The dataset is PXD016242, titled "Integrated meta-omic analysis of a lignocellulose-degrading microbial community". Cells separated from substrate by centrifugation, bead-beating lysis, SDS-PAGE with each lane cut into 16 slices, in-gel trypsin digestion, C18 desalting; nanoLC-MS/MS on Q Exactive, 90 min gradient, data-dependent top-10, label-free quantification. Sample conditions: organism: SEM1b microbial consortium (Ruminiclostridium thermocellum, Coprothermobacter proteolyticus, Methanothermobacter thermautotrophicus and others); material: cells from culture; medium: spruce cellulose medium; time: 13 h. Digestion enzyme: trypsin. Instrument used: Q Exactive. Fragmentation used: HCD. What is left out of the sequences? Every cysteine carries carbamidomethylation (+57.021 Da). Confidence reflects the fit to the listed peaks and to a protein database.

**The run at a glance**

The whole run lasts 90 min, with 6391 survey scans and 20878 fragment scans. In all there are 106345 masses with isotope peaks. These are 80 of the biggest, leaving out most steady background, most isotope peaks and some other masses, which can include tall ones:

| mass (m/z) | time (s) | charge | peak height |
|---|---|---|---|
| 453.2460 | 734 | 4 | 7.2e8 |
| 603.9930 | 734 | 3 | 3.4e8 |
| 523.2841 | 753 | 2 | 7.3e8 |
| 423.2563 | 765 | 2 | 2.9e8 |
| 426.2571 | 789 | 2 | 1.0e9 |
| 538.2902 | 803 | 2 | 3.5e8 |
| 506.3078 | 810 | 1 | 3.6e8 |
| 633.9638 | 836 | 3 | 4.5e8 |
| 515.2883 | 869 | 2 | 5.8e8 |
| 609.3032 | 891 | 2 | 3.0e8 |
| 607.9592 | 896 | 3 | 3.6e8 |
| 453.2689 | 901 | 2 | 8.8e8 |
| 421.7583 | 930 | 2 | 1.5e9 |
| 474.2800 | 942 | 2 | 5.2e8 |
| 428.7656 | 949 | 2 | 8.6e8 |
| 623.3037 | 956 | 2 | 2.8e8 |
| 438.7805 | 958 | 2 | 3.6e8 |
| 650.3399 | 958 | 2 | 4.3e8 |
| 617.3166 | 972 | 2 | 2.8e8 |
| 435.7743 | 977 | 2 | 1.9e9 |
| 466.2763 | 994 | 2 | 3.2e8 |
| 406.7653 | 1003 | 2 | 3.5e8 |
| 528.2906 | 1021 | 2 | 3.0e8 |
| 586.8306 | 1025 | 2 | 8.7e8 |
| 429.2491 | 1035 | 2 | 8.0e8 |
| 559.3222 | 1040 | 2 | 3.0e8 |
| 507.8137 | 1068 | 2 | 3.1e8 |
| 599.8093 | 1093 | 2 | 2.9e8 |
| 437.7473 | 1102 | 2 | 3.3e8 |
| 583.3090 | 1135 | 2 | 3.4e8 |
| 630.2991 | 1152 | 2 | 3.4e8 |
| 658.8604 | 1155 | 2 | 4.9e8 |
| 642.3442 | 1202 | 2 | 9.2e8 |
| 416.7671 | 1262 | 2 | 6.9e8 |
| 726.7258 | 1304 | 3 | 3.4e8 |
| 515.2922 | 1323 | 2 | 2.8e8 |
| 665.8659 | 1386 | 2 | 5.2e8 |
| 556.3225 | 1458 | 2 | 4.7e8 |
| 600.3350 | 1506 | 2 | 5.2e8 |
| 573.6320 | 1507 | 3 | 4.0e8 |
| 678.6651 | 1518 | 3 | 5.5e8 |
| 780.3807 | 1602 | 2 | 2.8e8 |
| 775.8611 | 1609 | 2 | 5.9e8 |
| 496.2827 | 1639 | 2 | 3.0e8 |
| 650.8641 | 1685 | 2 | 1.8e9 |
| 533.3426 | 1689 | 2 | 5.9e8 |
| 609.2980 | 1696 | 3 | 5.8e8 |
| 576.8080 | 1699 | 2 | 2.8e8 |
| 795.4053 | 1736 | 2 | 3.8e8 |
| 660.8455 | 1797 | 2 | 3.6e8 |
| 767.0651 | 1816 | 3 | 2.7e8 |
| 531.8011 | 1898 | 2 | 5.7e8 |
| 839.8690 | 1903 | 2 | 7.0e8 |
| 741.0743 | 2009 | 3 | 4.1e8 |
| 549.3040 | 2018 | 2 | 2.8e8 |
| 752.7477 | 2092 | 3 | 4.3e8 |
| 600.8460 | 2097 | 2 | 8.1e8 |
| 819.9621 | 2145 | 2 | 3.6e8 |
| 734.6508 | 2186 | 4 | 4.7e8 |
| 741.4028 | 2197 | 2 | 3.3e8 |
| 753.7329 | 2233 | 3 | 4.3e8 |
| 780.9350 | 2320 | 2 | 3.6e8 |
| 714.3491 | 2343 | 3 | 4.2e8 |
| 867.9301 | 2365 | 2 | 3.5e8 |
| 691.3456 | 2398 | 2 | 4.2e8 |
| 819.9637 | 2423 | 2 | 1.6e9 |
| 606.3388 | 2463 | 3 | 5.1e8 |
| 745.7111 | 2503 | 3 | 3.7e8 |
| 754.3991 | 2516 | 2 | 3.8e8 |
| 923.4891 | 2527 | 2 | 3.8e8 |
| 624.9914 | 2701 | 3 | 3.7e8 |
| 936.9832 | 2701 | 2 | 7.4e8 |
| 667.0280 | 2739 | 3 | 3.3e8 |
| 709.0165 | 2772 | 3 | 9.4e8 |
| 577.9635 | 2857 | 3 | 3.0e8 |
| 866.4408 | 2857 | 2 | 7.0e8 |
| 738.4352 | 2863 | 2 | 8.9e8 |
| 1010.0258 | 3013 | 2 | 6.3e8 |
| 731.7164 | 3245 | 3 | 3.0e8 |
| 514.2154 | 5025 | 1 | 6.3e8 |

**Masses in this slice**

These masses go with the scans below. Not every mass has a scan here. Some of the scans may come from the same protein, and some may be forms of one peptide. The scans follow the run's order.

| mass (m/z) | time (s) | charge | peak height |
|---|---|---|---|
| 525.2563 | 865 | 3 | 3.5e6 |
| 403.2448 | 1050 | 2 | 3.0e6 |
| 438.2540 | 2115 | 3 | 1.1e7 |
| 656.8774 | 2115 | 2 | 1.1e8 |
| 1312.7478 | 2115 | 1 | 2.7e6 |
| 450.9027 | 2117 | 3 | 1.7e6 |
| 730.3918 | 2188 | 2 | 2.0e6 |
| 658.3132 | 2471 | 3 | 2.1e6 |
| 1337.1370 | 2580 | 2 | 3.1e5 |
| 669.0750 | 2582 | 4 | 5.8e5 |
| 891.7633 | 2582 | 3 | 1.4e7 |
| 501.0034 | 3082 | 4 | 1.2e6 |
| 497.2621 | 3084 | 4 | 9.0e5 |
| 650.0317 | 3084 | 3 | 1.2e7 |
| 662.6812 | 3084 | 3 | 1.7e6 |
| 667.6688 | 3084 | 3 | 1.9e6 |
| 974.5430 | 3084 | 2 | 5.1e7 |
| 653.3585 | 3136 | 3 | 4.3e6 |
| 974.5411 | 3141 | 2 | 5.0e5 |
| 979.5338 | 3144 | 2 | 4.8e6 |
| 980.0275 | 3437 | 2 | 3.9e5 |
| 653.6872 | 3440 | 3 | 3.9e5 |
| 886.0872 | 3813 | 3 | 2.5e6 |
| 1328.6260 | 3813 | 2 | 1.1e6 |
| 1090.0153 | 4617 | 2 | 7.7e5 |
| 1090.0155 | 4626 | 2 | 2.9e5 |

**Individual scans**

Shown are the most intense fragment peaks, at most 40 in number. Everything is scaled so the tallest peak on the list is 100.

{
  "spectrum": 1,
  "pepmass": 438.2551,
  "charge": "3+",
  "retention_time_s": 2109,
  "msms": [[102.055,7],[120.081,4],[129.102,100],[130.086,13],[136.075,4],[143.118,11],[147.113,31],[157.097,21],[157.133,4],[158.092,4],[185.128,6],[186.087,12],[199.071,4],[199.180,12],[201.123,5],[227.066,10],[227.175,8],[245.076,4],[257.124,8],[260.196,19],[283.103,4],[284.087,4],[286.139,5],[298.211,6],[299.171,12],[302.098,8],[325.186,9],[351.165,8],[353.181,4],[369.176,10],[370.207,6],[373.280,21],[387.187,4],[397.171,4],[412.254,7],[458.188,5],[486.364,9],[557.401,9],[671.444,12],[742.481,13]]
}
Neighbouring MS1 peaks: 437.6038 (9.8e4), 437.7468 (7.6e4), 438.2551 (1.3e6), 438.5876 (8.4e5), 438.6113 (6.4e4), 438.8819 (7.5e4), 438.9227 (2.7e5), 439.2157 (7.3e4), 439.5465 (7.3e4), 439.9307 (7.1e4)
Call: GVEDGIANAILIK
Chance of being right: 99%
Runners-up: none close
Annotated peaks: 147.113 (y1) | 260.196 (y2) | 373.280 (y3) | 486.364 (y4) | 557.401 (y5) | 671.444 (y6) | 742.481 (y7) | 157.097 (b2) | 286.139 (b3) | 458.188 (b5) | 130.086 (y1-NH3) | 129.102 (a2) | 157.133 (int. IA-CO) | 158.092 (int. AN-CO) | 185.128 (int. IA) | 186.087 (int. AN) | 199.180 (int. IL-CO) | 227.066 (int. ED-H2O) | 227.175 (int. IL) | 245.076 (int. ED) | 257.124 (int. ANA) | 284.087 (int. EDG-H2O) | 298.211 (int. AIL) | 299.171 (int. IAN) | 302.098 (int. EDG) | 370.207 (int. IANA) | 412.254 (int. NAIL) | 102.055 (E immonium)

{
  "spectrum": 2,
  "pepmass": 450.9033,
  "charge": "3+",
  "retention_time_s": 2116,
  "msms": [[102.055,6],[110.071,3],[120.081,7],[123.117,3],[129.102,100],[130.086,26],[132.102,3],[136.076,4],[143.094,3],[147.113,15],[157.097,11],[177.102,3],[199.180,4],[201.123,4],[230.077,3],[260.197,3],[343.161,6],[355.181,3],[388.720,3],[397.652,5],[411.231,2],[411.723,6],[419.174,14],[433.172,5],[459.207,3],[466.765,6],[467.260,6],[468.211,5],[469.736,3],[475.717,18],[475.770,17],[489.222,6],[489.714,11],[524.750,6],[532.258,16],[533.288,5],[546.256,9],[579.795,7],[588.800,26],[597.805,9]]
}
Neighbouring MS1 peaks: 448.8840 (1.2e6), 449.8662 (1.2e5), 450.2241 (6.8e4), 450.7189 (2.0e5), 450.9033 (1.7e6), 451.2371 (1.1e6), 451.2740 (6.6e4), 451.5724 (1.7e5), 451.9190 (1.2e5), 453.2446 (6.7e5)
Call: no reliable match

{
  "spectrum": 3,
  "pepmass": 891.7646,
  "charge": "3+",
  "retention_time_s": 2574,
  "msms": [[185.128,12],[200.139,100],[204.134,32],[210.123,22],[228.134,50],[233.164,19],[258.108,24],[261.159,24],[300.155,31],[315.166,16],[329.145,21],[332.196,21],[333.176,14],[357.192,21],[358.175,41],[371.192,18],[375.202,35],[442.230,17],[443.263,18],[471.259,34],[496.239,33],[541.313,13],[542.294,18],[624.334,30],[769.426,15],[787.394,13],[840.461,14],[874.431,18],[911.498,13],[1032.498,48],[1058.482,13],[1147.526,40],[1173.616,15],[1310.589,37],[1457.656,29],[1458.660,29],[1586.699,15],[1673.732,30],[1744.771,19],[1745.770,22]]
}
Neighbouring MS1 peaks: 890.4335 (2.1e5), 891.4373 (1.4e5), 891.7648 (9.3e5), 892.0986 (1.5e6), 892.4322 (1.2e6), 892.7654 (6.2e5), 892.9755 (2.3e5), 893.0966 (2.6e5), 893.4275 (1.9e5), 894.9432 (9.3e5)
Call: QVFLALDAAASEFYDGTSYKYEGK
Chance of being right: 99%
Runners-up: none close
Annotated peaks: 204.134 (y2) | 333.176 (y3) | 496.239 (y4) | 624.334 (y5) | 787.394 (y6) | 874.431 (y7) | 1032.498 (y9) | 1147.526 (y10) | 1310.589 (y11) | 1457.656 (y12) | 1586.699 (y13) | 1673.732 (y14) | 1744.771 (y15) | 228.134 (b2) | 375.202 (b3) | 315.166 (y3-H2O) | 210.123 (b2-H2O) | 357.192 (b3-H2O) | 358.175 (b3-NH3) | 471.259 (b4-NH3) | 541.313 (b5-H2O) | 542.294 (b5-NH3) | 769.426 (b7-H2O) | 840.461 (b8-H2O) | 911.498 (b9-H2O) | 200.139 (a2) | 185.128 (int. LA) | 233.164 (int. FL-CO) | 258.108 (int. DAA) | 261.159 (int. FL) | 300.155 (int. ALD) | 329.145 (int. DAAA) | 332.196 (int. FLA) | 371.192 (int. ALDA) | 1458.660 (y12 13C) | 1745.770 (y15 13C)

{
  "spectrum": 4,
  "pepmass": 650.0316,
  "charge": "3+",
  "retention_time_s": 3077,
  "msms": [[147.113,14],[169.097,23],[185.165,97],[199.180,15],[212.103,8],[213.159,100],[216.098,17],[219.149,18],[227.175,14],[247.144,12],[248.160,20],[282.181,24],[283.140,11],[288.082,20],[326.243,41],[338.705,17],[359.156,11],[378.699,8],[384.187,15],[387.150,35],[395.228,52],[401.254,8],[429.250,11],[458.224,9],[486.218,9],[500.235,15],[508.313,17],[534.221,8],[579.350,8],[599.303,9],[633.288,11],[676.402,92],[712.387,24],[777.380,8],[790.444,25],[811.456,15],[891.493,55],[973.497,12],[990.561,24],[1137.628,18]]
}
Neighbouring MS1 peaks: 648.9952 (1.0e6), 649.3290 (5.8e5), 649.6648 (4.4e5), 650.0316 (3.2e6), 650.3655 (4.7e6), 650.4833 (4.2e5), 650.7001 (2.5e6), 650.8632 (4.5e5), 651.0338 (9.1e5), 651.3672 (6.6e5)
Call: VLLVGDDVFVTNPAIFTK
Chance of being right: 99%
Runners-up: none close
Annotated peaks: 147.113 (y1) | 248.160 (y2) | 395.228 (y3) | 508.313 (y4) | 579.350 (y5) | 676.402 (y6) | 338.705 (y6++) | 790.444 (y7) | 891.493 (y8) | 990.561 (y9) | 1137.628 (y10) | 213.159 (b2) | 326.243 (b3) | 712.387 (b7) | 811.456 (b8) | 185.165 (a2) | 169.097 (int. PA) | 199.180 (int. LL-CO) | 212.103 (int. NP) | 216.098 (int. TN) | 219.149 (int. VF-CO) | 227.175 (int. LL) | 247.144 (int. VF) | 282.181 (int. PAI) | 283.140 (int. NPA) | 288.082 (int. GDD) | 384.187 (int. TNPA) | 387.150 (int. VGDD) | 429.250 (int. PAIF)

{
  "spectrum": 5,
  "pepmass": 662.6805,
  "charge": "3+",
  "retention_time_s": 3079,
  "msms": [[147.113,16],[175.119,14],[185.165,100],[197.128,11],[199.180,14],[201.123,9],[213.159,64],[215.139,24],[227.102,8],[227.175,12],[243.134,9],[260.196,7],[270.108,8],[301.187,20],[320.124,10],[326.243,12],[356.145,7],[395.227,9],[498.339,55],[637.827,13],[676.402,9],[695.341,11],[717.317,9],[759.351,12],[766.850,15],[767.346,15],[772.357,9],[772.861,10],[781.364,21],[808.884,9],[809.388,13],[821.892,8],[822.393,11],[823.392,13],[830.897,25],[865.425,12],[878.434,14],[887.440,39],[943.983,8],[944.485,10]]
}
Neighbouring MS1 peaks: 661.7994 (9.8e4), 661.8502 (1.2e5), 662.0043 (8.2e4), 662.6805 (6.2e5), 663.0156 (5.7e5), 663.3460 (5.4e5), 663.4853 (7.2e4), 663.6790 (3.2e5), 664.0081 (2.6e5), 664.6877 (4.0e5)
Call: VLLVGDDVFVTNPAIFTK, carrying a calcium ion in place of two protons (+37.947 Da) at an undetermined site
Chance of being right: 40%
Runners-up: none close
Annotated peaks: 147.113 (y1) | 395.227 (y3) | 676.402 (y6) | 695.341 (y12++) | 781.364 (y14++) | 830.897 (y15++) | 887.440 (y16++) | 943.983 (y17++) | 213.159 (b2) | 326.243 (b3) | 772.357 (y14-H2O++) | 821.892 (y15-H2O++) | 878.434 (y16-H2O++) | 185.165 (a2) | 199.180 (int. LL-CO) | 201.123 (int. VT) | 227.175 (int. LL) | 772.861 (y14-H2O++ 13C) | 822.393 (y15-H2O++ 13C) | 944.485 (y17++ 13C)

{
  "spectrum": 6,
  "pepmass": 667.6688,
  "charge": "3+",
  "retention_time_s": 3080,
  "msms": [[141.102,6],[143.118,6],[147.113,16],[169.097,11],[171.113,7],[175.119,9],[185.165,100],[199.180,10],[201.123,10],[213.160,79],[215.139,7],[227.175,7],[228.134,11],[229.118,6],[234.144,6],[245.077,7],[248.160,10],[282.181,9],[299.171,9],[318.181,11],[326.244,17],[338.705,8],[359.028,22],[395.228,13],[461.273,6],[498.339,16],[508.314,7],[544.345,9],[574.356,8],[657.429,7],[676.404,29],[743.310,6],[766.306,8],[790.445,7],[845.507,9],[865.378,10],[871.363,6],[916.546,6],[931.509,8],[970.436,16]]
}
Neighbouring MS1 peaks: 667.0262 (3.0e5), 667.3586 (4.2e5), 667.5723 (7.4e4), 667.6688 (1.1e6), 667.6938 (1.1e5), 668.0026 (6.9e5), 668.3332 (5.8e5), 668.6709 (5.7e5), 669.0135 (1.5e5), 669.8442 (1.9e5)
Call: VLLVGDDVFVTNPAIFTK with an iron(III) ion in place of three protons (+52.911 Da) (unlocalised)
Chance of being right: 40%
Runners-up: none close
Annotated peaks: 147.113 (y1) | 248.160 (y2) | 395.228 (y3) | 508.314 (y4) | 676.404 (y6) | 338.705 (y6++) | 790.445 (y7) | 213.160 (b2) | 326.244 (b3) | 185.165 (a2) | 141.102 (int. PA-CO) | 169.097 (int. PA) | 199.180 (int. LL-CO) | 201.123 (int. VT) | 227.175 (int. LL) | 282.181 (int. PAI)

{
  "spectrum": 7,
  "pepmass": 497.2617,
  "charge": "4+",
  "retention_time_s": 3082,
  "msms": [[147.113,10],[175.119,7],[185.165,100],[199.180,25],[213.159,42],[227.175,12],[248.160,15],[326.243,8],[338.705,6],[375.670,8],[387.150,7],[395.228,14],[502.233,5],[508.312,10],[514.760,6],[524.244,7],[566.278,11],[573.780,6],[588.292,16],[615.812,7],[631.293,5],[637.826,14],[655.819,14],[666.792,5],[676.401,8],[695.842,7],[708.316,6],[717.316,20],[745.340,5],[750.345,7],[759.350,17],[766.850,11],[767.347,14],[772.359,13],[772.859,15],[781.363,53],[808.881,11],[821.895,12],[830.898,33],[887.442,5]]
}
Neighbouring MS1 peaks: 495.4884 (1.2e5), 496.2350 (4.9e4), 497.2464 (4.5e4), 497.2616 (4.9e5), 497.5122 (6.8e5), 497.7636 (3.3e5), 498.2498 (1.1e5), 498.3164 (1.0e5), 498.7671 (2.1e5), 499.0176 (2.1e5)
Call: unidentified

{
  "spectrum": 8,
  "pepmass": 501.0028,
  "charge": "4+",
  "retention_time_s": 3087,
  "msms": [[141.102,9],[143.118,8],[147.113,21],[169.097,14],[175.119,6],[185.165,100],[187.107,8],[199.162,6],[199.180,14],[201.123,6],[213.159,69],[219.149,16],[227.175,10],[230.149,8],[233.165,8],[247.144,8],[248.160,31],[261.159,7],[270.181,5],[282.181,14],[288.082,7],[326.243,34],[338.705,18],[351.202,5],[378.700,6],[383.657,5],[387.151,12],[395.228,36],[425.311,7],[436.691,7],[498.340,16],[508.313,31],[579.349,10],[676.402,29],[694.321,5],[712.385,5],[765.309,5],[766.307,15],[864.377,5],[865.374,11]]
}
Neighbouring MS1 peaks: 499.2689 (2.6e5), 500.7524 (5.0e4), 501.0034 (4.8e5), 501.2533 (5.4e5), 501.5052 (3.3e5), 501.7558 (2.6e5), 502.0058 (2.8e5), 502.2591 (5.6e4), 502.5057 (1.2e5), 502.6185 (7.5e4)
Compared with scan 4, this peptide measures about 52.91 Da heavier. Shared peaks include that scan's b3, y1, y2, y3, y4, y5, y6 and y6++.
Call: VLLVGDDVFVTNPAIFTK and an iron(III) ion in place of three protons (+52.911 Da), position not fixed by the fragments
Chance of being right: 90%
Runners-up: none close
Annotated peaks: 147.113 (y1) | 248.160 (y2) | 395.228 (y3) | 508.313 (y4) | 579.349 (y5) | 676.402 (y6) | 338.705 (y6++) | 213.159 (b2) | 326.243 (b3) | 425.311 (b4) | 230.149 (y2-H2O) | 185.165 (a2) | 141.102 (int. PA-CO) | 169.097 (int. PA) | 199.180 (int. LL-CO) | 201.123 (int. VT) | 219.149 (int. VF-CO) | 227.175 (int. LL) | 233.165 (int. IF-CO) | 247.144 (int. VF) | 261.159 (int. IF) | 270.181 (int. LVG) | 282.181 (int. PAI)

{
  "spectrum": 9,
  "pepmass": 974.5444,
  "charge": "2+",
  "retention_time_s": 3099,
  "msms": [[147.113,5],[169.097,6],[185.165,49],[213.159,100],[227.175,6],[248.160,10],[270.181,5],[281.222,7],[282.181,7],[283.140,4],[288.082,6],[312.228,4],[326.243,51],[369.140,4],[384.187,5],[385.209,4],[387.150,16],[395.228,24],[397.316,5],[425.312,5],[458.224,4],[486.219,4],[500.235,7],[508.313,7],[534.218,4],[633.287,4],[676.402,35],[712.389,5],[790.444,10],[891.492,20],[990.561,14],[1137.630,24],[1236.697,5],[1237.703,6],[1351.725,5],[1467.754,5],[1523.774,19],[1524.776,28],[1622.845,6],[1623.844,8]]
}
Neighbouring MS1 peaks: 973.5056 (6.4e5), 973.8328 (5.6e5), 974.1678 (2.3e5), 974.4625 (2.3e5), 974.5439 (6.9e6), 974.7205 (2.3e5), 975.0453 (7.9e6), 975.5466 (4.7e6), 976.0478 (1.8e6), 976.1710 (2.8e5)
Same neutral mass as scan 4, in a different charge state and at about the same time. Shared peaks include that scan's y2, y3, y4, y6, y7, y8, y9 and y10.
Call: VLLVGDDVFVTNPAIFTK
Chance of being right: 99%
Runners-up: none close
Annotated peaks: 147.113 (y1) | 248.160 (y2) | 395.228 (y3) | 508.313 (y4) | 676.402 (y6) | 790.444 (y7) | 891.492 (y8) | 990.561 (y9) | 1137.630 (y10) | 1236.697 (y11) | 1351.725 (y12) | 1523.774 (y14) | 1622.845 (y15) | 213.159 (b2) | 326.243 (b3) | 425.312 (b4) | 712.389 (b7) | 185.165 (a2) | 397.316 (a4) | 169.097 (int. PA) | 227.175 (int. LL) | 270.181 (int. LVG) | 282.181 (int. PAI) | 283.140 (int. NPA) | 288.082 (int. GDD) | 384.187 (int. TNPA) | 385.209 (int. LVGD) | 387.150 (int. VGDD) | 1237.703 (y11 13C) | 1524.776 (y14 13C) | 1623.844 (y15 13C)

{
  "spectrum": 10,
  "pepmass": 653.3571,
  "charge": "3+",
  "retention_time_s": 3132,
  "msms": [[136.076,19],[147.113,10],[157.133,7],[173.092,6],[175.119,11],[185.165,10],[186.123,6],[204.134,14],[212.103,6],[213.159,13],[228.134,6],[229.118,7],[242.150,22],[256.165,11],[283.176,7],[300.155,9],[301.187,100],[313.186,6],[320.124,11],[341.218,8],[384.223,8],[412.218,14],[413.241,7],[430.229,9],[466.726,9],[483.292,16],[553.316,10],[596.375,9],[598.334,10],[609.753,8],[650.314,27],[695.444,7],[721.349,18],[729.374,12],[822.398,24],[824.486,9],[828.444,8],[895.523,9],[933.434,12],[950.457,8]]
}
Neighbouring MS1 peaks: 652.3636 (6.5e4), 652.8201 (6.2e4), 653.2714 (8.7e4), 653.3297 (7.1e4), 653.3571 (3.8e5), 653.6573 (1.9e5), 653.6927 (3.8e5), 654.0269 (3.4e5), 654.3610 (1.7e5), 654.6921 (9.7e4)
Call: AALQVLVEAIQTAGYEPGK
Chance of being right: 99%
Runners-up: none close
Annotated peaks: 147.113 (y1) | 204.134 (y2) | 301.187 (y3) | 430.229 (y4) | 650.314 (y6) | 721.349 (y7) | 822.398 (y8) | 950.457 (y9) | 256.165 (b3) | 384.223 (b4) | 483.292 (b5) | 596.375 (b6) | 695.444 (b7) | 824.486 (b8) | 895.523 (b9) | 186.123 (y2-H2O) | 283.176 (y3-H2O) | 412.218 (y4-H2O) | 933.434 (y9-NH3) | 466.726 (y9-H2O++) | 173.092 (int. TA) | 185.165 (int. VL-CO) | 213.159 (int. VL) | 228.134 (int. QV) | 229.118 (int. VE) | 242.150 (int. LQ) | 300.155 (int. VEA) | 313.186 (int. ALQ) | 341.218 (int. LQV) | 413.241 (int. LVEA) | 136.076 (Y immonium)

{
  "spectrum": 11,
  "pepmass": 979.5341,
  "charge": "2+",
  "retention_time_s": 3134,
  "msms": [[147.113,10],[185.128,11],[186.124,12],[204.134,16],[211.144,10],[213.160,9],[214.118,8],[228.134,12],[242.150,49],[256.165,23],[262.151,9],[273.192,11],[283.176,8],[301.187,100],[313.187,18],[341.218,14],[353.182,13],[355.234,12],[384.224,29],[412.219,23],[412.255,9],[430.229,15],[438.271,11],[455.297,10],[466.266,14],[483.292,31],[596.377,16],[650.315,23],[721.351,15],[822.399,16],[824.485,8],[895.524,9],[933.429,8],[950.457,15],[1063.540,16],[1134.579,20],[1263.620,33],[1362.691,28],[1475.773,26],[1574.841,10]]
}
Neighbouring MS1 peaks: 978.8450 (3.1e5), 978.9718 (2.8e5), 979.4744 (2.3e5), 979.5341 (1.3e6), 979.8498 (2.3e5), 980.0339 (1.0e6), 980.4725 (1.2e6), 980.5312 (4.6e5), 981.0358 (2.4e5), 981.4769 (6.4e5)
The same neutral mass as scan 10, at another charge and at about the same time. The peaks in common include scan 10's y1, y2, y3, y4, y6, y7, y8 and y9.
Call: AALQVLVEAIQTAGYEPGK
Chance of being right: 99%
Runners-up: none close
Annotated peaks: 147.113 (y1) | 204.134 (y2) | 301.187 (y3) | 430.229 (y4) | 650.315 (y6) | 721.351 (y7) | 822.399 (y8) | 950.457 (y9) | 1063.540 (y10) | 1134.579 (y11) | 1263.620 (y12) | 1362.691 (y13) | 1475.773 (y14) | 1574.841 (y15) | 256.165 (b3) | 384.224 (b4) | 483.292 (b5) | 596.377 (b6) | 824.485 (b8) | 895.524 (b9) | 186.124 (y2-H2O) | 283.176 (y3-H2O) | 412.219 (y4-H2O) | 933.429 (y9-NH3) | 466.266 (b5-NH3) | 455.297 (a5) | 185.128 (int. AL) | 213.160 (int. VL) | 228.134 (int. QV) | 242.150 (int. LQ) | 313.187 (int. ALQ) | 341.218 (int. LQV) | 412.255 (int. ALQV)

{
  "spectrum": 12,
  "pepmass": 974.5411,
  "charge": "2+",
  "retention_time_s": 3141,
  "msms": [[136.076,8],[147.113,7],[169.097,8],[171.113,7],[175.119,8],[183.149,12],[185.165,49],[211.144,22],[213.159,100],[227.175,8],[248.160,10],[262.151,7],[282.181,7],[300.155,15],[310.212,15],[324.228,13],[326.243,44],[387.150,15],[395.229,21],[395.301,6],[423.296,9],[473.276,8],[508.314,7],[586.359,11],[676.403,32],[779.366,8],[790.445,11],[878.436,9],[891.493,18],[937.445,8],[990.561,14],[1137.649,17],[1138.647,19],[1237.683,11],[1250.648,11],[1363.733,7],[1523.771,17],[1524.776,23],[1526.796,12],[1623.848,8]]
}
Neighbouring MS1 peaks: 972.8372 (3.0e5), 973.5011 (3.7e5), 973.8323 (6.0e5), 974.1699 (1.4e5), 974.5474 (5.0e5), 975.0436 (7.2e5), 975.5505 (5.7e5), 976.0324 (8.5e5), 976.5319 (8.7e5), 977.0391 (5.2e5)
Same neutral mass as scan 4, in a different charge state. Shared peaks include scan 4's y1, y2, y3, y4, y6, y7, y8 and y9.
Call: VLLVGDDVFVTNPAIFTK
Chance of being right: 99%
Runners-up: none close
Annotated peaks: 147.113 (y1) | 248.160 (y2) | 395.229 (y3) | 508.314 (y4) | 676.403 (y6) | 790.445 (y7) | 891.493 (y8) | 990.561 (y9) | 1523.771 (y14) | 213.159 (b2) | 326.243 (b3) | 185.165 (a2) | 169.097 (int. PA) | 227.175 (int. LL) | 282.181 (int. PAI) | 387.150 (int. VGDD) | 1524.776 (y14 13C)

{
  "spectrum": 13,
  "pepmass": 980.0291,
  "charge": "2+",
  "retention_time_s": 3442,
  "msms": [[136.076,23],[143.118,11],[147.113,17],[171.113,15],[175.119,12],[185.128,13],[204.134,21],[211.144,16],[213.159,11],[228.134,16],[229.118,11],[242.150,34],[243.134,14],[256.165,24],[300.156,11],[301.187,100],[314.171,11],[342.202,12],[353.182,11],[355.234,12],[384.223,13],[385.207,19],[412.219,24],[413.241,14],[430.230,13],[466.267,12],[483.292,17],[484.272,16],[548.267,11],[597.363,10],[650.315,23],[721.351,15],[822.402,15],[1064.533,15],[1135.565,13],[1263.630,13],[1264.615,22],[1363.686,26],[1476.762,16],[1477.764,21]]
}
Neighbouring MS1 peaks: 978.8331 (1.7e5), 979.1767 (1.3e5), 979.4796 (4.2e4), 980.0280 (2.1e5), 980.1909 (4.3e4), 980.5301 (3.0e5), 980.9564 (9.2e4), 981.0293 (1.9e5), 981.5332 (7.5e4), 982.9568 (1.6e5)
Compared with scan 11, this peptide measures about 0.99 Da heavier. Shared peaks include scan 11's b5, y1, y2, y3, y4, y6, y7 and y8. Moved by the same mass: that scan's y10 to 1064.533, y11 to 1135.565, y12 to 1264.615, y13 to 1363.686, y14 to 1476.762.
Call: AALQVLVEAIQ[Deamidated]TAGYEPGK
Chance of being right: 95%
Runners-up: none close
Annotated peaks: 147.113 (y1) | 204.134 (y2) | 301.187 (y3) | 430.230 (y4) | 650.315 (y6) | 721.351 (y7) | 822.402 (y8) | 1064.533 (y10) | 1135.565 (y11) | 1264.615 (y12) | 1363.686 (y13) | 1476.762 (y14) | 256.165 (b3) | 384.223 (b4) | 483.292 (b5) | 412.219 (y4-H2O) | 466.267 (b5-NH3) | 185.128 (int. AL) | 213.159 (int. VL) | 228.134 (int. QV) | 229.118 (int. VE) | 242.150 (int. LQ) | 243.134 (int. IQ[Deamidated]) | 300.156 (int. VEA) | 314.171 (int. EAI) | 342.202 (int. LVE) | 413.241 (int. LVEA) | 136.076 (Y immonium) | 1477.764 (y14 13C)

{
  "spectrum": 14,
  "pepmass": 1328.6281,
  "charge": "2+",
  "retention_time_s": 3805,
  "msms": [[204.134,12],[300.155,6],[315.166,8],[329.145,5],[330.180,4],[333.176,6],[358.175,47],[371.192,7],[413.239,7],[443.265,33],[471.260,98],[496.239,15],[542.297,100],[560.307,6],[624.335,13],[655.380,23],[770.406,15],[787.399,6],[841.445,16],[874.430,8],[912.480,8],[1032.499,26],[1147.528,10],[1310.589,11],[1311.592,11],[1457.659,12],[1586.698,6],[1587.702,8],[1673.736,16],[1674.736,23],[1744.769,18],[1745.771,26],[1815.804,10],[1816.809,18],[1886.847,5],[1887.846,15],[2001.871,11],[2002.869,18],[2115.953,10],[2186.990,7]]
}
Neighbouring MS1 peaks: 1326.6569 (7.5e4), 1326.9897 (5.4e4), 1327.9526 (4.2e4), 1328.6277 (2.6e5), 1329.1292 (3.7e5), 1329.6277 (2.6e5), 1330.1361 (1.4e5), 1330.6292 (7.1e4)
Relative to scan 3, the neutral mass is about 17.03 Da lighter. The peaks in common include that scan's y7, y9, y10, y11, y12, y13, y14 and y15. Moved by the same mass: scan 3's b3 to 358.175.
Call: [Gln->pyro-Glu]-QVFLALDAAASEFYDGTSYKYEGK
Chance of being right: 99%
Runners-up: none close
Annotated peaks: 204.134 (y2) | 333.176 (y3) | 496.239 (y4) | 624.335 (y5) | 787.399 (y6) | 874.430 (y7) | 1032.499 (y9) | 1147.528 (y10) | 1310.589 (y11) | 1457.659 (y12) | 1586.698 (y13) | 1673.736 (y14) | 1744.769 (y15) | 1815.804 (y16) | 1886.847 (y17) | 2001.871 (y18) | 358.175 (b3) | 471.260 (b4) | 542.297 (b5) | 655.380 (b6) | 770.406 (b7) | 841.445 (b8) | 912.480 (b9) | 315.166 (y3-H2O) | 330.180 (a3) | 443.265 (a4) | 300.155 (int. ALD) | 329.145 (int. DAAA) | 371.192 (int. ALDA) | 413.239 (int. LALD) | 1311.592 (y11 13C) | 1587.702 (y13 13C) | 1674.736 (y14 13C) | 1745.771 (y15 13C) | 1816.809 (y16 13C) | 2002.869 (y18 13C)

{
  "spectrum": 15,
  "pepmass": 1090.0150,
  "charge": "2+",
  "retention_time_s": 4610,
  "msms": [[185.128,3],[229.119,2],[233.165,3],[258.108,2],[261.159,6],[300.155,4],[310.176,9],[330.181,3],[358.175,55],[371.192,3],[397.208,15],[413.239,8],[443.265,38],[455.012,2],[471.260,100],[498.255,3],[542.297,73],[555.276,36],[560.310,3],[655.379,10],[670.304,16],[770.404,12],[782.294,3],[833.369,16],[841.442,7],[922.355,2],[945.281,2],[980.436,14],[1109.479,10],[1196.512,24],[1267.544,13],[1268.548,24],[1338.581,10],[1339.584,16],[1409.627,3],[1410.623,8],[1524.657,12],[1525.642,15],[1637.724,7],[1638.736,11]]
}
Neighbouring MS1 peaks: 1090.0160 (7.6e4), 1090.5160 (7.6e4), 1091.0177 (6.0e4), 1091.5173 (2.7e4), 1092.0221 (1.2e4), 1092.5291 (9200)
Against scan 14, the neutral mass is about 477.23 Da lighter. Shared peaks include that scan's b3, b4, b5, b6, b7 and b8. Shifted by that mass: scan 14's y6 to 310.176 (y2 here), y7 to 397.208 (y3 here), y9 to 555.276 (y5 here), y10 to 670.304 (y6 here), y11 to 833.369 (y7 here).
Call: [Gln->pyro-Glu]-QVFLALDAAASEFYDGTSYK
Chance of being right: 99%
Runners-up: none close
Annotated peaks: 310.176 (y2) | 397.208 (y3) | 498.255 (y4) | 555.276 (y5) | 670.304 (y6) | 833.369 (y7) | 980.436 (y8) | 1109.479 (y9) | 1196.512 (y10) | 1267.544 (y11) | 1338.581 (y12) | 1409.627 (y13) | 1524.657 (y14) | 1637.724 (y15) | 358.175 (b3) | 471.260 (b4) | 542.297 (b5) | 655.379 (b6) | 770.404 (b7) | 841.442 (b8) | 330.181 (a3) | 443.265 (a4) | 185.128 (int. LA) | 229.119 (int. LD) | 233.165 (int. FL-CO) | 258.108 (int. DAA) | 261.159 (int. FL) | 300.155 (int. ALD) | 371.192 (int. ALDA) | 413.239 (int. LALD) | 1339.584 (y12 13C) | 1638.736 (y15 13C)

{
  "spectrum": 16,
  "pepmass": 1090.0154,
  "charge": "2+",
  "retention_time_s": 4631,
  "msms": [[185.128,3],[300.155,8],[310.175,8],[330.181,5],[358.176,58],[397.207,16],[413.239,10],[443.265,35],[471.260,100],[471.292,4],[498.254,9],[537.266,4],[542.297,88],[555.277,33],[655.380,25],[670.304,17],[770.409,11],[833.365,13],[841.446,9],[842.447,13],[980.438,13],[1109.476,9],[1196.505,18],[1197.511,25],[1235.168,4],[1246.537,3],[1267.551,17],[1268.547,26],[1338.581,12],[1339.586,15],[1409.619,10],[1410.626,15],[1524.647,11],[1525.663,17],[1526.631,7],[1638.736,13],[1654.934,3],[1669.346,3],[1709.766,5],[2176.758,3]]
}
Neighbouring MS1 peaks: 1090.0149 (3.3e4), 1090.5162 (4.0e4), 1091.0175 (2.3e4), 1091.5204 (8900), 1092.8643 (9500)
Same precursor as scan 15 and at about the same time. Shared peaks include that scan's y7, y8, y9, y10, y11, y12, y13 and y14.
Call: [Gln->pyro-Glu]-QVFLALDAAASEFYDGTSYK
Chance of being right: 99%
Runners-up: none close
Annotated peaks: 310.175 (y2) | 397.207 (y3) | 498.254 (y4) | 555.277 (y5) | 670.304 (y6) | 833.365 (y7) | 980.438 (y8) | 1109.476 (y9) | 1196.505 (y10) | 1267.551 (y11) | 1338.581 (y12) | 1409.619 (y13) | 1524.647 (y14) | 358.176 (b3) | 471.260 (b4) | 542.297 (b5) | 655.380 (b6) | 770.409 (b7) | 841.446 (b8) | 537.266 (y5-H2O) | 330.181 (a3) | 443.265 (a4) | 185.128 (int. LA) | 300.155 (int. ALD) | 413.239 (int. LALD) | 1197.511 (y10 13C) | 1268.547 (y11 13C) | 1339.586 (y12 13C) | 1410.626 (y13 13C) | 1525.663 (y14 13C)

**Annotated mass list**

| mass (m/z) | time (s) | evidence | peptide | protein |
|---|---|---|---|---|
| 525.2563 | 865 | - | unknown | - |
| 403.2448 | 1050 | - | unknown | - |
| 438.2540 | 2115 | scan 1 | GVEDGIANAILIK | eno |
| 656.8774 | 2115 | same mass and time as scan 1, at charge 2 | GVEDGIANAILIK | eno |
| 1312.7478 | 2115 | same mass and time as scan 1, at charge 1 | GVEDGIANAILIK | eno |
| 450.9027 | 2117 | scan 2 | unknown | - |
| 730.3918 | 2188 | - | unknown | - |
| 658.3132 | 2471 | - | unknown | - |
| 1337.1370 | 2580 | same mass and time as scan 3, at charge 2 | QVFLALDAAASEFYDGTSYKYEGK | eno |
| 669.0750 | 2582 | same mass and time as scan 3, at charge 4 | QVFLALDAAASEFYDGTSYKYEGK | eno |
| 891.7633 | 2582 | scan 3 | QVFLALDAAASEFYDGTSYKYEGK | eno |
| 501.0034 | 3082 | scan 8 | VLLVGDDVFVTNPAIFTK with an iron(III) ion in place of three protons (+52.911 Da); the site is not settled | eno |
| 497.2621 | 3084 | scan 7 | unknown | - |
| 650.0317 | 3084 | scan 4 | VLLVGDDVFVTNPAIFTK | eno |
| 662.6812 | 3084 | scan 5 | VLLVGDDVFVTNPAIFTK plus a calcium ion in place of two protons (+37.947 Da), site not determined (only a guess) | eno, if the peptide is right |
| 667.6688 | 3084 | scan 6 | VLLVGDDVFVTNPAIFTK and an iron(III) ion in place of three protons (+52.911 Da), position not fixed by the fragments (only a guess) | eno, if the peptide is right |
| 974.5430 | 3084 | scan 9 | VLLVGDDVFVTNPAIFTK | eno |
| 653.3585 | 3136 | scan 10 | AALQVLVEAIQTAGYEPGK | eno |
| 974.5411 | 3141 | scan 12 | VLLVGDDVFVTNPAIFTK | eno |
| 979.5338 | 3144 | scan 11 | AALQVLVEAIQTAGYEPGK | eno |
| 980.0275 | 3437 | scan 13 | AALQVLVEAIQ[Deamidated]TAGYEPGK | eno |
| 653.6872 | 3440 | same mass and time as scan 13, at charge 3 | AALQVLVEAIQ[Deamidated]TAGYEPGK | eno |
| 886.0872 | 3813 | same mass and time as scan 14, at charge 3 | [Gln->pyro-Glu]-QVFLALDAAASEFYDGTSYKYEGK | eno |
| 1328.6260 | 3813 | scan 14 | [Gln->pyro-Glu]-QVFLALDAAASEFYDGTSYKYEGK | eno |
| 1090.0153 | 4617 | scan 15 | [Gln->pyro-Glu]-QVFLALDAAASEFYDGTSYK | eno |
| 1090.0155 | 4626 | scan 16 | [Gln->pyro-Glu]-QVFLALDAAASEFYDGTSYK | eno |

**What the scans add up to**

- Scans 1, 3, 4, 8, 9, 10, 11, 12, 13, 14, 15 and 16: 5 peptides of Enolase (eno, B5Y9E0, Coprothermobacter proteolyticus). These scans cover residues 221-263 and 309-339 of its 432 residues. Scans 5 and 6 may belong here too.